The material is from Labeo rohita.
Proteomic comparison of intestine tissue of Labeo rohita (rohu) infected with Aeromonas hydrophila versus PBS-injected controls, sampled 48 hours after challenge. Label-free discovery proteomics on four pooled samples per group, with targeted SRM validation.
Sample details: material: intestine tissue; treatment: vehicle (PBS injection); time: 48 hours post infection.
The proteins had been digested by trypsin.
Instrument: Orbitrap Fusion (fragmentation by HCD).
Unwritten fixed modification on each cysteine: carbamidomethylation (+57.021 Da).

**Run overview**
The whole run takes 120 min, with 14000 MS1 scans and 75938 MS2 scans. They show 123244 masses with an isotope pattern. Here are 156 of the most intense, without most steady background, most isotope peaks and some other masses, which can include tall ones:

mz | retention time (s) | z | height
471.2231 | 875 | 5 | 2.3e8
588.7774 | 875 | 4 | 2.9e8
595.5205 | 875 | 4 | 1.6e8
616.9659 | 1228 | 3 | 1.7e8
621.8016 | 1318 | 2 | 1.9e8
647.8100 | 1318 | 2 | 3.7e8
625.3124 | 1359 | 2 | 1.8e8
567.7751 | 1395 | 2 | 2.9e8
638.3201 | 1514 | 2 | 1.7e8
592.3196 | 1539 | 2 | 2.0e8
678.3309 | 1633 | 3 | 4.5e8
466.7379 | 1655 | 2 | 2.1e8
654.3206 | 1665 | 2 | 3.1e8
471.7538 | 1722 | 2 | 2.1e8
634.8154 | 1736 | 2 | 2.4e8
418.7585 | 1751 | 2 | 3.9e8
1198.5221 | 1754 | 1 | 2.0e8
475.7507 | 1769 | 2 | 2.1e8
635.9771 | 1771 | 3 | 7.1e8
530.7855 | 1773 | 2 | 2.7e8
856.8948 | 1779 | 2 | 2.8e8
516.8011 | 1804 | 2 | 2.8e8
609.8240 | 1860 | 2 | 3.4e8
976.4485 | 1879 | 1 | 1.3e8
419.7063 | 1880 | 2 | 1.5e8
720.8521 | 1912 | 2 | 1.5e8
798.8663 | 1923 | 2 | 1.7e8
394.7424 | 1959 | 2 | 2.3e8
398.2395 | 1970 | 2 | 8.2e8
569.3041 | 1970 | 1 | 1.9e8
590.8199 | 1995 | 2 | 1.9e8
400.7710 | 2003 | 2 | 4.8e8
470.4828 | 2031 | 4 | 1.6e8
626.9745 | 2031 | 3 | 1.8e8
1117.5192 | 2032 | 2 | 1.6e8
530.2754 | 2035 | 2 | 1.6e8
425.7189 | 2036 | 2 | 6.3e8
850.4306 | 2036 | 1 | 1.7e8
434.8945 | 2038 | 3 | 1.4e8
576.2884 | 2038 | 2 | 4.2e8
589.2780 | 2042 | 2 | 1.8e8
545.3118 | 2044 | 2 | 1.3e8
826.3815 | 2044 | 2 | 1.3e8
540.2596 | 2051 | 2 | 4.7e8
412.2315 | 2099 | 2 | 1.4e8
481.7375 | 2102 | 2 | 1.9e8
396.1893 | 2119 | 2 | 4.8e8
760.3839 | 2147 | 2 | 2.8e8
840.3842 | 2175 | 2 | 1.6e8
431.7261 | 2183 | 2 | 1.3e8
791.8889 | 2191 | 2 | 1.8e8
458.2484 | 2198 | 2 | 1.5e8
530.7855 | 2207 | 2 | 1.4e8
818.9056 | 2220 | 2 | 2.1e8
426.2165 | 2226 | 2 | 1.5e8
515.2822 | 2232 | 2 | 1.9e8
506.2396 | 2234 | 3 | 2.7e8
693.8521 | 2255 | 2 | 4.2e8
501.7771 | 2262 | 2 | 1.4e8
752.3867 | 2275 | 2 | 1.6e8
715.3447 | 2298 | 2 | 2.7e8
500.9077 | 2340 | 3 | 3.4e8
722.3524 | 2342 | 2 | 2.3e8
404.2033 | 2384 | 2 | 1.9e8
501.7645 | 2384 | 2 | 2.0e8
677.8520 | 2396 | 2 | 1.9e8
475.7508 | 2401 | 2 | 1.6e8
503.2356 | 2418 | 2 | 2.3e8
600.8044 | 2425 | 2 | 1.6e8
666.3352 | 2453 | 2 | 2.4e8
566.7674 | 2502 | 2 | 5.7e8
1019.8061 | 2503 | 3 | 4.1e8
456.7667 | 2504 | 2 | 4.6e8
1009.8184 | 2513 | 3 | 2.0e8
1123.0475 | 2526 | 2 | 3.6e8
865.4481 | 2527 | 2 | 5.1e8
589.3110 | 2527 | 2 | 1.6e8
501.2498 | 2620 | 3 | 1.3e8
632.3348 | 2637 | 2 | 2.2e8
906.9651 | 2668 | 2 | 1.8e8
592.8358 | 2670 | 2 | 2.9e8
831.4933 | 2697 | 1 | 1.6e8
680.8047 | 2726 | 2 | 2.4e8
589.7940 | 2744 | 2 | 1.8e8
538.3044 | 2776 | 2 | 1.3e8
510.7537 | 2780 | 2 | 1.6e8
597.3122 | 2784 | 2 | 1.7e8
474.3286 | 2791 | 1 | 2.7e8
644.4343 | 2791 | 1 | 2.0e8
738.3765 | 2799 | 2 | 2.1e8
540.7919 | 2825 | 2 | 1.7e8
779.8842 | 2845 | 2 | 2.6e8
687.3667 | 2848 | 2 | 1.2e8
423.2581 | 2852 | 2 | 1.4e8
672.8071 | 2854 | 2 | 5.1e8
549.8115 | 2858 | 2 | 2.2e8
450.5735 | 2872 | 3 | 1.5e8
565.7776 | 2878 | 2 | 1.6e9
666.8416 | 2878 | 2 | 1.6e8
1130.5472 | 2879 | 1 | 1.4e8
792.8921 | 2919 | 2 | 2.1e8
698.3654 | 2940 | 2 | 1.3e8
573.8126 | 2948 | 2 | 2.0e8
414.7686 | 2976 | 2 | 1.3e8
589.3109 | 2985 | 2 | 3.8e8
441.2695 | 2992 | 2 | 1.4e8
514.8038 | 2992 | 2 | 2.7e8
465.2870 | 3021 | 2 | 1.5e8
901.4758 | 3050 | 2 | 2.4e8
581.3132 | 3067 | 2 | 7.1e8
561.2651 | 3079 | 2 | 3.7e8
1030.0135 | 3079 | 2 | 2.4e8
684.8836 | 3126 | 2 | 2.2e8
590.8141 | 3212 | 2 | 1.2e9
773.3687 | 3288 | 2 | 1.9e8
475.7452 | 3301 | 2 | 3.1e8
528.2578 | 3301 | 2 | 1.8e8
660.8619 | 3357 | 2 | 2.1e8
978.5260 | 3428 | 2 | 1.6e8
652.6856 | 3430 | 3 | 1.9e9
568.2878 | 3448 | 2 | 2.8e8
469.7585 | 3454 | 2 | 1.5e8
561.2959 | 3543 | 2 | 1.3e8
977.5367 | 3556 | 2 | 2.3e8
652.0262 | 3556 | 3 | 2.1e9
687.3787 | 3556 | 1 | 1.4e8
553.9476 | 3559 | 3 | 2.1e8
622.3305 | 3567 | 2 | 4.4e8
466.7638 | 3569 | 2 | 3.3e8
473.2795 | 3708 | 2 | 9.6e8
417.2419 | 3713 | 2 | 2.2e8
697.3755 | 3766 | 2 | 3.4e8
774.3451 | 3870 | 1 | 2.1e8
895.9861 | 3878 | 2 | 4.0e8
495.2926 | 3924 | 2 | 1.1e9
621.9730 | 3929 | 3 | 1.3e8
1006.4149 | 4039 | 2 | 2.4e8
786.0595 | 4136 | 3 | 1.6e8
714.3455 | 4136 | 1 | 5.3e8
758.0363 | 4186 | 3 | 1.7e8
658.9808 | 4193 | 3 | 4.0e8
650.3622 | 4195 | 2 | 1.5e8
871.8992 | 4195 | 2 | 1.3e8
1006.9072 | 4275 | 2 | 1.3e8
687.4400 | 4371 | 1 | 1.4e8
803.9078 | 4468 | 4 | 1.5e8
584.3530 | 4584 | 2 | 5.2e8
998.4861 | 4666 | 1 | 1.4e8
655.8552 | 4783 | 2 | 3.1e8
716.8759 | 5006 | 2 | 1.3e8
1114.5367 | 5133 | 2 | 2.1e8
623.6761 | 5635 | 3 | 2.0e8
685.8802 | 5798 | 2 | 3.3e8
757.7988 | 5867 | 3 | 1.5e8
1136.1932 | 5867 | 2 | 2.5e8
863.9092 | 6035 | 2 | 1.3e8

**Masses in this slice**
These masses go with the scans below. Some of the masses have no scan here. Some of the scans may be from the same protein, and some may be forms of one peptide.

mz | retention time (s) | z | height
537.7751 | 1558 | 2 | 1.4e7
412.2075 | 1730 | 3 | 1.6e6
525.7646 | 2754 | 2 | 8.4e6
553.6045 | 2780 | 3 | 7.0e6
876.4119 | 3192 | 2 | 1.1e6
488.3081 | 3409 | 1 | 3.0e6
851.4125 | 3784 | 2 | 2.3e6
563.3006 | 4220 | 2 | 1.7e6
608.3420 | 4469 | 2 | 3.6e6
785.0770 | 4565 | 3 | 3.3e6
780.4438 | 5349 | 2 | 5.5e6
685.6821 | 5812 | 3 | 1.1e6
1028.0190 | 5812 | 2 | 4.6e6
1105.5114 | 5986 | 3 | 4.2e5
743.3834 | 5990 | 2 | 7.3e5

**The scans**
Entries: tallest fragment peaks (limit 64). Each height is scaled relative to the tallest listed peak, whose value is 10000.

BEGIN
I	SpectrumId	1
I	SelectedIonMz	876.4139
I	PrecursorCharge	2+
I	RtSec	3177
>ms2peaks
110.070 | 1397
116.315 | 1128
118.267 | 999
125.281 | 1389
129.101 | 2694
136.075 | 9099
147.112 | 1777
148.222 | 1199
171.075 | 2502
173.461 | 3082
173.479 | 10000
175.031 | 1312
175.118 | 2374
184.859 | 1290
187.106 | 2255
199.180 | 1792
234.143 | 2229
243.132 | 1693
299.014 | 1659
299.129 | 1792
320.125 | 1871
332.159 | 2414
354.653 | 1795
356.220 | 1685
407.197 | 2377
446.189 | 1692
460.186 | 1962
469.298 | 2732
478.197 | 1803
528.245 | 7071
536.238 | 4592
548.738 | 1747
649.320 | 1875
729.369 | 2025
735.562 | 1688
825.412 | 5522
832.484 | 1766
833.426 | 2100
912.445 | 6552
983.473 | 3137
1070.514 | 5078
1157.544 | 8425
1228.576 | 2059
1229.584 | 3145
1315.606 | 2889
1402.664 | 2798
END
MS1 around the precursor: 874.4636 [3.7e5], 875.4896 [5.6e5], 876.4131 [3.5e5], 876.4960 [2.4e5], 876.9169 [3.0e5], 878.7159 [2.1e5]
Annotation:
ion	m/z
y1-H2O	129.101
immonium Y	136.075
y1	147.112
b2	187.106
y2	234.143
b3-H2O	332.159
y4	528.245
y7	825.412
y8	912.445
y9	983.473
y10	1070.514
y11	1157.544
y12	1228.576
y13	1315.606
y14	1402.664
Putative IDs:
1) VSYSSASSASPSIYMSK | 0.99
Source protein: Vimentin (ROHU_019683, A0A498N8B5)

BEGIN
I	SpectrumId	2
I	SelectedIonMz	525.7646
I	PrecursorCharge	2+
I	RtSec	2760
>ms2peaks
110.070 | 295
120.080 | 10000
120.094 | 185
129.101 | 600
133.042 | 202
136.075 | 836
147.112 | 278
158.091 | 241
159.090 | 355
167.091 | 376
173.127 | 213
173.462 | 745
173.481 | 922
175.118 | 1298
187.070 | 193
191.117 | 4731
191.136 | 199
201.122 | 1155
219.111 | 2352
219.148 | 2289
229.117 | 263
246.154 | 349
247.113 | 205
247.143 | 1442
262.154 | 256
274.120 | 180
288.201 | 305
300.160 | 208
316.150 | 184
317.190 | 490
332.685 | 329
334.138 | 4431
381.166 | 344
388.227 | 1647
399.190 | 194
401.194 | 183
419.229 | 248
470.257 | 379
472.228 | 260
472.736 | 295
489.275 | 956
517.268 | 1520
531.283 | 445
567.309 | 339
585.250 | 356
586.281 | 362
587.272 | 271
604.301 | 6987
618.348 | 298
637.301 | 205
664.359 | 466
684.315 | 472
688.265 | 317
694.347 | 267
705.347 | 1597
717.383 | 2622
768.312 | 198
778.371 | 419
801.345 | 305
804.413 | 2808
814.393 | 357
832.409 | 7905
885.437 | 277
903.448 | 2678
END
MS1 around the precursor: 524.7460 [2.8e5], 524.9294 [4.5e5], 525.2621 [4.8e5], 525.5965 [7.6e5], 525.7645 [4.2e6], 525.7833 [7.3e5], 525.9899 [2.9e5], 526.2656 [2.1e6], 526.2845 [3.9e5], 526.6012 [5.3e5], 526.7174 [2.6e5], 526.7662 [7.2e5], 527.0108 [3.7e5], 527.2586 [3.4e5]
Annotation:
ion	m/z
immonium F	120.080
y1-NH3	158.091
int LS-CO	173.127
y1	175.118
int AD	187.070
a2	191.117
int LS	201.122
b2	219.111
int DL	229.117
y2	246.154
int DLS	316.150
y3	317.190
b3	334.138
y4	388.227
y5	517.268
y6-NH3	587.272
y6	604.301
y7	717.383
y8-H2O	814.393
y8	832.409
y9-H2O	885.437
y9	903.448
Putative IDs:
1) FADLSEAAAR | 0.99
Source protein: Vimentin (ROHU_019683, A0A498N8B5)

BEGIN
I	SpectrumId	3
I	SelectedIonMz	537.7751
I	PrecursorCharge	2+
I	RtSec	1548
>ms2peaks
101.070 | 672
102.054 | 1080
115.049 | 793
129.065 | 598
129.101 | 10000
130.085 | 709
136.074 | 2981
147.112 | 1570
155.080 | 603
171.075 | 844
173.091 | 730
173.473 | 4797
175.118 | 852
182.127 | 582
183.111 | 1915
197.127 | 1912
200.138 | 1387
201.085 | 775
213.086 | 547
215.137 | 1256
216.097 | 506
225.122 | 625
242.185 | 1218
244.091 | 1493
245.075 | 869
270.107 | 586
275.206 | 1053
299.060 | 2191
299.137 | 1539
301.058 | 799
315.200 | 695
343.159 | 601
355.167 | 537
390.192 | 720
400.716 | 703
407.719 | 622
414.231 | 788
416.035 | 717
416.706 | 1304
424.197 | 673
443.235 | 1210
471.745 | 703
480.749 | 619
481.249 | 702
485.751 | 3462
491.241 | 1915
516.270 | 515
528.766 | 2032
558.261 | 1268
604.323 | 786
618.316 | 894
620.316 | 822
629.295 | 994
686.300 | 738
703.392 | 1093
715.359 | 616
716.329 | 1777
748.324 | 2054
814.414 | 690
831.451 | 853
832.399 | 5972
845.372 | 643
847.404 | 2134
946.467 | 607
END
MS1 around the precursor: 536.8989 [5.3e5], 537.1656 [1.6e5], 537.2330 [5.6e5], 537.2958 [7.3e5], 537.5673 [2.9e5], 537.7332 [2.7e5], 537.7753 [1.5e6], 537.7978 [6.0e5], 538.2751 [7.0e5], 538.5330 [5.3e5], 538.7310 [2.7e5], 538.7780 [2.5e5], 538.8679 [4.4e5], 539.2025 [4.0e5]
Annotation:
ion	m/z
a1	101.070
immonium E	102.054
y1-H2O	129.101
y1-NH3	130.085
y1	147.112
a2	200.138
b3	343.159
y3	390.192
y4	491.241
prec-H2O++	528.766
y5	604.323
y6-NH3	715.359
y7	847.404
y8	946.467
Putative IDs:
1) QVDQLTNEK | 0.99
Source protein: Vimentin (ROHU_019683, A0A498N8B5)

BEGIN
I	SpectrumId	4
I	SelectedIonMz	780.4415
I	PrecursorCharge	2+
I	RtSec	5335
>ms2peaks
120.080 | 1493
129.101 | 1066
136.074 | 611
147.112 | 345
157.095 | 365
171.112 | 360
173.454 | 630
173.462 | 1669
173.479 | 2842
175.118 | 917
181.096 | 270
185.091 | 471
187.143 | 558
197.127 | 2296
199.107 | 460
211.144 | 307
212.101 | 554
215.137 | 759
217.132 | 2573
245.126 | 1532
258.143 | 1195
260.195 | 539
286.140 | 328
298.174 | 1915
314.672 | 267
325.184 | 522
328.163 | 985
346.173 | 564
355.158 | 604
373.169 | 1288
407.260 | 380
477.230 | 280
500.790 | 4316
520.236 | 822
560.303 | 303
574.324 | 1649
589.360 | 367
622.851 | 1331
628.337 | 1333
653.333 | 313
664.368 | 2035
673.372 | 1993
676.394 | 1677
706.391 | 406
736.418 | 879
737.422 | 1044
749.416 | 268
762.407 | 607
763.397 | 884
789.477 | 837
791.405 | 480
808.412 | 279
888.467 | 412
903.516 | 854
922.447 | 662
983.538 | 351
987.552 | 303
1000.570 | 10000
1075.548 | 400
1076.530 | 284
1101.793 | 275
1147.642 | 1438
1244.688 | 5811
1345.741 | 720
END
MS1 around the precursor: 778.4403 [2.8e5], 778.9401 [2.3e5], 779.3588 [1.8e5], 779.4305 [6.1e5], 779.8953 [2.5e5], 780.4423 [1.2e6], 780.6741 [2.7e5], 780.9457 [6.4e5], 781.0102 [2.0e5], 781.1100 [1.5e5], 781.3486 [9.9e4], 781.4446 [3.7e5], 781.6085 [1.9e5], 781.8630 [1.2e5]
Annotation:
ion	m/z
immonium F	120.080
int TP-CO	171.112
y1	175.118
int TP-H2O	181.096
a2	187.143
b2-H2O	197.127
int TP	199.107
int PN	212.101
b2	215.137
int PF-CO	217.132
int PF	245.126
b3-H2O	298.174
int PNL	325.184
int TPF-H2O	328.163
int TPF	346.173
y9++	500.790
b5	560.303
y10++	574.324
y5	589.360
y11++	622.851
y12-H2O++	664.368
y12++	673.372
y6	676.394
y7	789.477
y8	903.516
y9-NH3	983.538
y9	1000.570
y10	1147.642
y11	1244.688
y12	1345.741
Putative IDs:
1) ITTPFPNLSSLTLR | 0.99
Source protein: Vimentin (ROHU_019683, A0A498N8B5)

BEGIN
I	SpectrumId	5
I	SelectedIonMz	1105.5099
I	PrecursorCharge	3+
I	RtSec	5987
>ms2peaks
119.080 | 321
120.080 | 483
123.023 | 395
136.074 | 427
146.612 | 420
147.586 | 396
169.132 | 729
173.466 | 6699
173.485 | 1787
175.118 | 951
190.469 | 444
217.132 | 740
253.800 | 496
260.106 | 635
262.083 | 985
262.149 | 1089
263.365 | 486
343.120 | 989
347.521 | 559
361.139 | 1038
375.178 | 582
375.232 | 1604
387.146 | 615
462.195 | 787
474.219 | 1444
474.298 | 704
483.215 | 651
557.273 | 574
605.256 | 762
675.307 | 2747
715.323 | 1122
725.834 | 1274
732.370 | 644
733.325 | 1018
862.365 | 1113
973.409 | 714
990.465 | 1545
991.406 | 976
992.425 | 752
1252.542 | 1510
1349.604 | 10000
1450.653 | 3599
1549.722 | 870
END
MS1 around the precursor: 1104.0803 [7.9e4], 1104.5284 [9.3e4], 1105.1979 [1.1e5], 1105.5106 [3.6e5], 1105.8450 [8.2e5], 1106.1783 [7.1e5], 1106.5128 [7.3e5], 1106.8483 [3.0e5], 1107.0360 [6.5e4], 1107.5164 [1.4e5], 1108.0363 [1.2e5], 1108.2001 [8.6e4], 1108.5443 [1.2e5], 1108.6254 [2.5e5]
Annotation:
ion	m/z
immonium F	120.080
y1	175.118
int MQ	260.106
int TC	262.083
y2	262.149
b4-H2O	343.120
b4	361.139
y3	375.232
int QEE	387.146
int TCVT	462.195
b5	474.219
y4	474.298
int PVTCV	557.273
b6	605.256
y11++	675.307
y12++	725.834
y6	732.370
b7	733.325
b8	862.365
b9-H2O	973.409
y8	990.465
b9	991.406
y10	1252.542
y11	1349.604
y12	1450.653
y13	1549.722
Putative IDs:
1) DSSALMQEEIFGPVTCVTPFDEEEEVISR | 0.99
Source protein: 2-aminomuconic semialdehyde dehydrogenase (H4Q32_015606, A0ABQ8LG06)

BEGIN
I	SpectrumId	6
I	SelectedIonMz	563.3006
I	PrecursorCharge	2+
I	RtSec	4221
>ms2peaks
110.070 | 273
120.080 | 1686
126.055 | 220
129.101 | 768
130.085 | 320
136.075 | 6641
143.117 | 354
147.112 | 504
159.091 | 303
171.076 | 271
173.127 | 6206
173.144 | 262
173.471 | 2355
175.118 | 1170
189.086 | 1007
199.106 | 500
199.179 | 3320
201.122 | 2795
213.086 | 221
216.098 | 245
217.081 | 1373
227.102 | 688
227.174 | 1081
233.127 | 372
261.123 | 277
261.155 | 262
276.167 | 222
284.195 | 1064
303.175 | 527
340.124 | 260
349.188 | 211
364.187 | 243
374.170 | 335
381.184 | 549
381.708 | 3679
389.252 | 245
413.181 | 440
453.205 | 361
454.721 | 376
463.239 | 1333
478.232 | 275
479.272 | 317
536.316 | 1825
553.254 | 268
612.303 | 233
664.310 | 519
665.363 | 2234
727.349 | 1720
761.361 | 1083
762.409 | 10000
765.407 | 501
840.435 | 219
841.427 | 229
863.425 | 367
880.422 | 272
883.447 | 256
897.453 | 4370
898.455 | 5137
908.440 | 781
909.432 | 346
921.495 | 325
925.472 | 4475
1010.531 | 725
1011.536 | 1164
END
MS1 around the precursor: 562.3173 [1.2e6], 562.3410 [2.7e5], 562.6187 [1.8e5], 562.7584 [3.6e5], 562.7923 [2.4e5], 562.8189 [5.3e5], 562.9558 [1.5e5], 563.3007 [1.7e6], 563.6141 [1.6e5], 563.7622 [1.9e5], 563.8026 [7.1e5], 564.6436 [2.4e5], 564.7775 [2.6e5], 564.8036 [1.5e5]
Annotation:
ion	m/z
immonium F	120.080
immonium Y	136.075
a2	173.127
y1	175.118
int PE-CO	199.106
b2	201.122
int PE	227.102
int YP-CO	233.127
int YP	261.123
y2	276.167
b3	364.187
int PEF	374.170
y6++	381.708
y3	389.252
y7++	463.239
y4	536.316
y5	665.363
y6	762.409
y7-NH3	908.440
y7	925.472
Putative IDs:
1) SIYPEFLTR | 0.99
Source protein: 2-aminomuconic semialdehyde dehydrogenase (H4Q32_015606, A0ABQ8LG06)
Likely also present: ILGLYNFQR/2 at m/z 562.32, with b2 227.174, b3 284.195, y2 303.175, y5 727.349, y6 840.435, y7 897.453, y8 1010.531

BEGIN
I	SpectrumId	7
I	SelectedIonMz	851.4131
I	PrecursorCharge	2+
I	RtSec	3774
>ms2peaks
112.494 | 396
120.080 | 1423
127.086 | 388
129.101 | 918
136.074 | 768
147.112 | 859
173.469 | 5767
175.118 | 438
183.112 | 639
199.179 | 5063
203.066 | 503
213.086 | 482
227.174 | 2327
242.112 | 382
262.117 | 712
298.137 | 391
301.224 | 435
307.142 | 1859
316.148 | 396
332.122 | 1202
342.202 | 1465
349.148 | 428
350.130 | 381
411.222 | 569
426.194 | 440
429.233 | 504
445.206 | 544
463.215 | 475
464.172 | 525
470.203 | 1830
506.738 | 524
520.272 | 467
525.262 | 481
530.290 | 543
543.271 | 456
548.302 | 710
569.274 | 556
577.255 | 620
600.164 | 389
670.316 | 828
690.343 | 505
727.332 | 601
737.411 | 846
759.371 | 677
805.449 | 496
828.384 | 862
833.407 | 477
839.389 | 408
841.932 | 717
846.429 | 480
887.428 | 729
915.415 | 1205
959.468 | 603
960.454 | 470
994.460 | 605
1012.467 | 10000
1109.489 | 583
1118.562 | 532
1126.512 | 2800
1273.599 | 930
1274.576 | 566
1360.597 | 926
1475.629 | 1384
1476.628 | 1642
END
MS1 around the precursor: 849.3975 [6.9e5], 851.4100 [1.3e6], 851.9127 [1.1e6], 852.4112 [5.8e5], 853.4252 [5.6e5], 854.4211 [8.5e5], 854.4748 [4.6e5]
Annotation:
ion	m/z
immonium F	120.080
y1-H2O	129.101
immonium Y	136.074
y1	147.112
a2	199.179
int DS	203.066
b2	227.174
int FN	262.117
int IDS-H2O	298.137
y2	307.142
int IDS	316.148
int DSF-H2O	332.122
b3	342.202
int SFN	349.148
int DSF	350.130
b4-H2O	411.222
b4	429.233
int IDSF	463.215
int DSFN	464.172
y3	470.203
y9++	506.738
int PSTGTV	543.271
y4	569.274
y5	670.316
b6	690.343
y6	727.332
y7	828.384
y8	915.415
y9-H2O	994.460
y9	1012.467
y10-NH3	1109.489
y10	1126.512
y12	1360.597
y13	1475.629
y13 isotope	1476.628
Putative IDs:
1) LIDSFNPSTGTVYCK | 0.99
Source protein: 2-aminomuconic semialdehyde dehydrogenase (H4Q32_015606, A0ABQ8LG06)

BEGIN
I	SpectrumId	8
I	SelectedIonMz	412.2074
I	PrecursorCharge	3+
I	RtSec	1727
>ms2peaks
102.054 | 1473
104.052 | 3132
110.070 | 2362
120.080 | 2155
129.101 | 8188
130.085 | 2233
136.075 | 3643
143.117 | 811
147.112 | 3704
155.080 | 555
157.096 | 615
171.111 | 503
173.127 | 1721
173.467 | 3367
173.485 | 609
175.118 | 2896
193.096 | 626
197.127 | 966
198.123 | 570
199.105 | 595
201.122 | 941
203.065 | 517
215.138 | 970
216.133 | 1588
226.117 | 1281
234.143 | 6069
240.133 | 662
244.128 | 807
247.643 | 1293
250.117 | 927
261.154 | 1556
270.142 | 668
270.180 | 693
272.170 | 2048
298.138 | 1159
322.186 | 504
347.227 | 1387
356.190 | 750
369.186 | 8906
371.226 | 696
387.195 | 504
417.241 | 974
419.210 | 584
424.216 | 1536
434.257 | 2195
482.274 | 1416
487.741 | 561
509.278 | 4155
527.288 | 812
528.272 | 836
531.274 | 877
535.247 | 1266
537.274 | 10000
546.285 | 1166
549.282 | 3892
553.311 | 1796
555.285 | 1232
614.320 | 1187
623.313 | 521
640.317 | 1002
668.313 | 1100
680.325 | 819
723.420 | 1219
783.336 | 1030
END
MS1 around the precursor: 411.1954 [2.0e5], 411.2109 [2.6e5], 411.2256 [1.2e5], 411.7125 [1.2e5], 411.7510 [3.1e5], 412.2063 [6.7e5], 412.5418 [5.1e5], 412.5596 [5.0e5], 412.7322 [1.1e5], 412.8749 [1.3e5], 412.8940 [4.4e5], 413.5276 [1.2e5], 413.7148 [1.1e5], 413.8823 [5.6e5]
Annotation:
ion	m/z
a1	102.054
immonium M	104.052
y1-H2O	129.101
y1-NH3	130.085
y1	147.112
int SL-CO	173.127
int SL	201.122
int DS	203.065
y2-H2O	216.133
y2	234.143
y3	347.227
b3-H2O	369.186
b3	387.195
y4	434.257
a5	527.288
y5-H2O	531.274
b5-H2O	537.274
y5	549.282
b5	555.285
b6-H2O	668.313
y6	680.325
b7-H2O	783.336
Putative IDs:
1) ETRPAMDSLSK | 0.99
Source protein: Vimentin (ROHU_019683, A0A498N8B5)

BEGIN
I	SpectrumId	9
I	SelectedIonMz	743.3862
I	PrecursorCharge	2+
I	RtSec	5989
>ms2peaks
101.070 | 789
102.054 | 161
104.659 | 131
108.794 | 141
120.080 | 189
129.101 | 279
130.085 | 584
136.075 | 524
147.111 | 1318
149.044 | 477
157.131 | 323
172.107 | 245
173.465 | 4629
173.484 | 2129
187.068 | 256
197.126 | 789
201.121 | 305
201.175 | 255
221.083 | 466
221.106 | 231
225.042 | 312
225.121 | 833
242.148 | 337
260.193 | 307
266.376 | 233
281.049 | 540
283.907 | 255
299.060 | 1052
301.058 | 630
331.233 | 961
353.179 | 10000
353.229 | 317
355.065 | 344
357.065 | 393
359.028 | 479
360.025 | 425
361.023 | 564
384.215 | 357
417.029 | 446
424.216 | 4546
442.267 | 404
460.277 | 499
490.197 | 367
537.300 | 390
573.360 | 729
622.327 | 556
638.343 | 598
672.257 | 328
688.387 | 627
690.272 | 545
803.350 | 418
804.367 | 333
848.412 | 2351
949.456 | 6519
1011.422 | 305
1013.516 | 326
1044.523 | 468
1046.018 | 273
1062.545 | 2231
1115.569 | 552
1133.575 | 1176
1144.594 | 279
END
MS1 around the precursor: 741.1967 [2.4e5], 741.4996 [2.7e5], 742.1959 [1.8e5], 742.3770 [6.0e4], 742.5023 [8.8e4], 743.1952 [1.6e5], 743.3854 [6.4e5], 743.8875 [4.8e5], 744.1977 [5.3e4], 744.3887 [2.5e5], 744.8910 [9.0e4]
Annotation:
ion	m/z
immonium Q	101.070
immonium E	102.054
y1-H2O	129.101
y1-NH3	130.085
y1	147.111
a2	197.126
b2	225.121
int LQ	242.148
y2	260.193
y3	331.233
b3	353.179
b4	424.216
y4-H2O	442.267
y4	460.277
b5	537.300
y5	573.360
y11-H2O++	622.327
b6	638.343
y6	688.387
y7	848.412
y8	949.456
y9-H2O	1044.523
y9	1062.545
y10-H2O	1115.569
y10	1133.575
Putative IDs:
1) (pyro)-QLQALTCDLEALK | 0.99
Source protein: Vimentin (ROHU_019683, A0A498N8B5)

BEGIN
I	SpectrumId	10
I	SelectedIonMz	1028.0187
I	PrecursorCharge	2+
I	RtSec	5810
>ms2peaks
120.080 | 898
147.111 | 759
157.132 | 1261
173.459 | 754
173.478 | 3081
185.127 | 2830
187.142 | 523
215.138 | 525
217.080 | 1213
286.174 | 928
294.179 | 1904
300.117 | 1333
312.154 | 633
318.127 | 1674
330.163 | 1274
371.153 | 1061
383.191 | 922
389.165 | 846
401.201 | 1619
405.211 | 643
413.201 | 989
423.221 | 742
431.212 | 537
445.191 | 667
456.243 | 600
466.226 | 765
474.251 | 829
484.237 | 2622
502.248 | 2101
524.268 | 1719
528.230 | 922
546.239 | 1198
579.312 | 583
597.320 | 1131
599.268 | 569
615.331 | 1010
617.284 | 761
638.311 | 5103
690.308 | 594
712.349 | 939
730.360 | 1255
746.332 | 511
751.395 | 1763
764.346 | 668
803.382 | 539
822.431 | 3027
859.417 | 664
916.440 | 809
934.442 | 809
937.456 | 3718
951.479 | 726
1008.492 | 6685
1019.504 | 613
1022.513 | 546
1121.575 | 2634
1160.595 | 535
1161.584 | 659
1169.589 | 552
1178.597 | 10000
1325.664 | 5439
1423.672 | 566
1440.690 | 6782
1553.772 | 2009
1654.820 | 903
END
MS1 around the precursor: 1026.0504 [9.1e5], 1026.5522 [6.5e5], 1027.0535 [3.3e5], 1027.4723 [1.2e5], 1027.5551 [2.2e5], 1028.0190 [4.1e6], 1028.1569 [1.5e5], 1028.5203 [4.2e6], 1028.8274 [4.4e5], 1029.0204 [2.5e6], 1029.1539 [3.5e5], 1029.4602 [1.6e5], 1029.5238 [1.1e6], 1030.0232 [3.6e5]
Annotation:
ion	m/z
immonium F	120.080
y1	147.111
a2	157.132
b2	185.127
int TL-CO	187.142
int TL	215.138
int TD	217.080
b3	286.174
y2	294.179
int TDT-H2O	300.117
int DTL-H2O	312.154
int TDT	318.127
int DTL	330.163
b4-H2O	383.191
int ATDT	389.165
b4	401.201
y3-H2O	405.211
y3	423.221
int TDTL	431.212
int DTLD	445.191
a5	474.251
b5-H2O	484.237
b5	502.248
y4	524.268
b6-H2O	597.320
b6	615.331
y5	638.311
b7-H2O	712.349
b7	730.360
y6	751.395
y7	822.431
b8-H2O	859.417
b9-H2O	916.440
b9	934.442
y8	937.456
y9	1008.492
prec-NH3++	1019.504
y10	1121.575
y11-H2O	1160.595
y11	1178.597
y12	1325.664
y13-NH3	1423.672
y13	1440.690
y14	1553.772
y15	1654.820
Putative IDs:
1) LATDTLDFGLADAINTEFK | 0.99
Source protein: Vimentin (ROHU_019683, A0A498N8B5)

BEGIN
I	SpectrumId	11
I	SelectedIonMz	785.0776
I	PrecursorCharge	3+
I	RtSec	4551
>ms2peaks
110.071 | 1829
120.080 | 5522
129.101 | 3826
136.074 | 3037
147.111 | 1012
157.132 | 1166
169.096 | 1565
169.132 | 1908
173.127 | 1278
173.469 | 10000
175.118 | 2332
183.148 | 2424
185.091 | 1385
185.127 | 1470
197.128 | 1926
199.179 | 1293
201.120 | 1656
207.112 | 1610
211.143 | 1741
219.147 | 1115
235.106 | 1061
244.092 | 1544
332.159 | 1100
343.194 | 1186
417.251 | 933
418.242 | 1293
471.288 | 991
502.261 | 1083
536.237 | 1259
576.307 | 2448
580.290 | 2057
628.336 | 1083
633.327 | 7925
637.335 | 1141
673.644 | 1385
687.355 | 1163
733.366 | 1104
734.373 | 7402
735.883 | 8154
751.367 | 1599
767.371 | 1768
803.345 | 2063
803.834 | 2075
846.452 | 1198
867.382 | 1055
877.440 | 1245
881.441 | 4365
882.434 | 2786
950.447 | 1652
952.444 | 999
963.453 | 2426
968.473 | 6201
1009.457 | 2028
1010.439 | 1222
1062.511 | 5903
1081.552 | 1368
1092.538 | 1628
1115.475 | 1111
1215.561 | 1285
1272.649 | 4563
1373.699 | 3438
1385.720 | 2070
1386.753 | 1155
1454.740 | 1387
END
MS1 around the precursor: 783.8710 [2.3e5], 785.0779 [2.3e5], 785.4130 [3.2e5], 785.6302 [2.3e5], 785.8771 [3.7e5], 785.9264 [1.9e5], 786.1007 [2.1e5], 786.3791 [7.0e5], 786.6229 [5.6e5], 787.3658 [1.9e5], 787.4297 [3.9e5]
Annotation:
ion	m/z
immonium H	110.071
immonium F	120.080
int AL-CO	157.132
int VP-CO	169.132
int IS-CO	173.127
y1	175.118
int PL-CO	183.148
int AL	185.127
int VP	197.128
int IS	201.120
int SF-CO	207.112
int PL	211.143
int SF	235.106
b3	244.092
y4	418.242
y5-NH3	502.261
y6	576.307
b12++	580.290
y7	633.327
b8-H2O	733.366
y8	734.373
b8	751.367
y9	881.441
b10	963.453
y10	968.473
b11	1062.511
y11	1081.552
b13	1272.649
b14	1385.720
b15-H2O	1454.740
Putative IDs:
1) AGDALVSHPDVPLISFTGGTATAR | 0.99
Source protein: 2-aminomuconic semialdehyde dehydrogenase (H4Q32_015606, A0ABQ8LG06)

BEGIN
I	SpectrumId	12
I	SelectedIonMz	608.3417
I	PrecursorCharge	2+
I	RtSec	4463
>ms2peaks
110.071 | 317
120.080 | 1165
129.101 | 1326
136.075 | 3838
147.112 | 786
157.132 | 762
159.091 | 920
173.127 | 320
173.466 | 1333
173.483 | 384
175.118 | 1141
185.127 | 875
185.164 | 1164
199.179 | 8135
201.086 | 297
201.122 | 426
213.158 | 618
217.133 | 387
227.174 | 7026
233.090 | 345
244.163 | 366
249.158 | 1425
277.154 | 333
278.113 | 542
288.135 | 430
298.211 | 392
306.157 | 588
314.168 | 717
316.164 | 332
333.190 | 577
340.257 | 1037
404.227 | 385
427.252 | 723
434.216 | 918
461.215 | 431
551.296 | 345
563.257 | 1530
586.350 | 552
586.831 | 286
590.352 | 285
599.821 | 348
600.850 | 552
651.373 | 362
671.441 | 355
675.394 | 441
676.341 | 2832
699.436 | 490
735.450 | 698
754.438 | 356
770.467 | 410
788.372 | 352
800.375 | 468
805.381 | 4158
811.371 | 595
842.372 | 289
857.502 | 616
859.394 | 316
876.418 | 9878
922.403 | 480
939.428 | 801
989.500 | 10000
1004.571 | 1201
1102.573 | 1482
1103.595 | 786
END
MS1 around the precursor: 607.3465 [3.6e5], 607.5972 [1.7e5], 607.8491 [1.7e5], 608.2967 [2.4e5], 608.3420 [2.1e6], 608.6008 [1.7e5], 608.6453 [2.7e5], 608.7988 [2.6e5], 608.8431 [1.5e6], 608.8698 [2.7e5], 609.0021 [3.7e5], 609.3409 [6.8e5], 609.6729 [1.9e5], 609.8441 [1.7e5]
Annotation:
ion	m/z
int IA-CO	157.132
y1	175.118
int IA	185.127
a2	199.179
int AE	201.086
b2	227.174
int LIA	298.211
y2	306.157
int IAE	314.168
b3	340.257
int LIAE	427.252
y3	434.216
y4	563.257
prec-NH3++	599.821
y5	676.341
y6	805.381
y7-NH3	859.394
y7	876.418
y8	989.500
Putative IDs:
1) ILIAELEQMR | 0.99
Source protein: Vimentin (ROHU_019683, A0A498N8B5)

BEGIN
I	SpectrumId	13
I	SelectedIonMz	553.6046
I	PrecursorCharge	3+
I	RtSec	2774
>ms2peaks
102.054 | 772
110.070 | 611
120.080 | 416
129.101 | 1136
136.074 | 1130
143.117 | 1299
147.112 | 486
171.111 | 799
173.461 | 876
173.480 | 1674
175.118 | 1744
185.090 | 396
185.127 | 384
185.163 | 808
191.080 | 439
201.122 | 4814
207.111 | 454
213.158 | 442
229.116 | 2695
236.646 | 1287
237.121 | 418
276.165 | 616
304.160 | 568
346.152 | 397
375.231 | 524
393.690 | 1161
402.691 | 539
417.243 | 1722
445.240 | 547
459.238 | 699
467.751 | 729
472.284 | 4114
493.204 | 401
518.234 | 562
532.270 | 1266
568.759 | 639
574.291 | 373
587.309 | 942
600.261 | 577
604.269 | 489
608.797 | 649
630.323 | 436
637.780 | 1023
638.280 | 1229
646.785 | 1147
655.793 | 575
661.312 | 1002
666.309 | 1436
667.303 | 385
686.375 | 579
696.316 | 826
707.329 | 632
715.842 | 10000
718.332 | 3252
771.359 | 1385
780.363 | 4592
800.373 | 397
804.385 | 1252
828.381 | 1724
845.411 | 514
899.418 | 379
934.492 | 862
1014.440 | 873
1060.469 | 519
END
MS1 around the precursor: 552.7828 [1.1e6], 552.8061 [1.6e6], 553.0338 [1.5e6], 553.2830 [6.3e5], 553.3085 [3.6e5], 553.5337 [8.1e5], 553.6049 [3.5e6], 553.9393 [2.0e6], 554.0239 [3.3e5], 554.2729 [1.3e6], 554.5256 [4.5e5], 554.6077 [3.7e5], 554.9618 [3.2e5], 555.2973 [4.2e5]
Annotation:
ion	m/z
immonium E	102.054
int LG-CO	143.117
int LG	171.111
y1	175.118
a2	201.122
b2	229.116
y2	304.160
y3	417.243
y4	532.270
y10++	608.797
y5	661.312
y11++	666.309
y12-NH3++	707.329
y12++	715.842
y6	718.332
y13-H2O++	771.359
y13++	780.363
b7	828.381
Putative IDs:
1) VEVDRDNLGEDIER | 0.99
Source protein: Vimentin (ROHU_019683, A0A498N8B5)
Likely also present: LVNSHSMHETSSVLVDPVTR/4 at m/z 552.78, with b2 213.158, y2 276.165, y3 375.231, y4 472.284, y5 587.309, y6 686.375

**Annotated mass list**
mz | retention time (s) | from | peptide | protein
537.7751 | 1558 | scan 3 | QVDQLTNEK | Vimentin (A0A498N8B5)
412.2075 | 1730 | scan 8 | ETRPAMDSLSK | Vimentin (A0A498N8B5)
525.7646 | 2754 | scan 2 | FADLSEAAAR | Vimentin (A0A498N8B5)
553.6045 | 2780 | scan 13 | VEVDRDNLGEDIER | Vimentin (A0A498N8B5)
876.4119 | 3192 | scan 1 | VSYSSASSASPSIYMSK | Vimentin (A0A498N8B5)
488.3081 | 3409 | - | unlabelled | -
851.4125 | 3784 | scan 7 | LIDSFNPSTGTVYCK | 2-aminomuconic semialdehyde dehydrogenase (A0ABQ8LG06)
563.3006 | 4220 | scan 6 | SIYPEFLTR | 2-aminomuconic semialdehyde dehydrogenase (A0ABQ8LG06)
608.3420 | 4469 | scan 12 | ILIAELEQMR | Vimentin (A0A498N8B5)
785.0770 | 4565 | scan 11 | AGDALVSHPDVPLISFTGGTATAR | 2-aminomuconic semialdehyde dehydrogenase (A0ABQ8LG06)
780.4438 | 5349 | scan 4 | ITTPFPNLSSLTLR | Vimentin (A0A498N8B5)
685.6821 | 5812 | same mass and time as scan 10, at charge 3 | LATDTLDFGLADAINTEFK | Vimentin (A0A498N8B5)
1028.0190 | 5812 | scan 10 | LATDTLDFGLADAINTEFK | Vimentin (A0A498N8B5)
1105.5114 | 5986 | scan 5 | DSSALMQEEIFGPVTCVTPFDEEEEVISR | 2-aminomuconic semialdehyde dehydrogenase (A0ABQ8LG06)
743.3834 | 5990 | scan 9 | (pyro)-QLQALTCDLEALK | Vimentin (A0A498N8B5)

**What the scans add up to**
- Scans 1, 2, 3, 4, 8, 9, 10, 12 and 13: 9 peptides of Vimentin (ROHU_019683, A0A498N8B5). These scans cover residues 41-57, 70-88, 121-130, 151-159, 162-175, 286-295, 313-325, 402-415 and 420-430 of its 484 residues.
- Scans 5, 6, 7 and 11: 4 peptides of 2-aminomuconic semialdehyde dehydrogenase (H4Q32_015606, A0ABQ8LG06). These scans cover residues 24-38, 214-237, 298-306 and 383-411 of its 487 residues.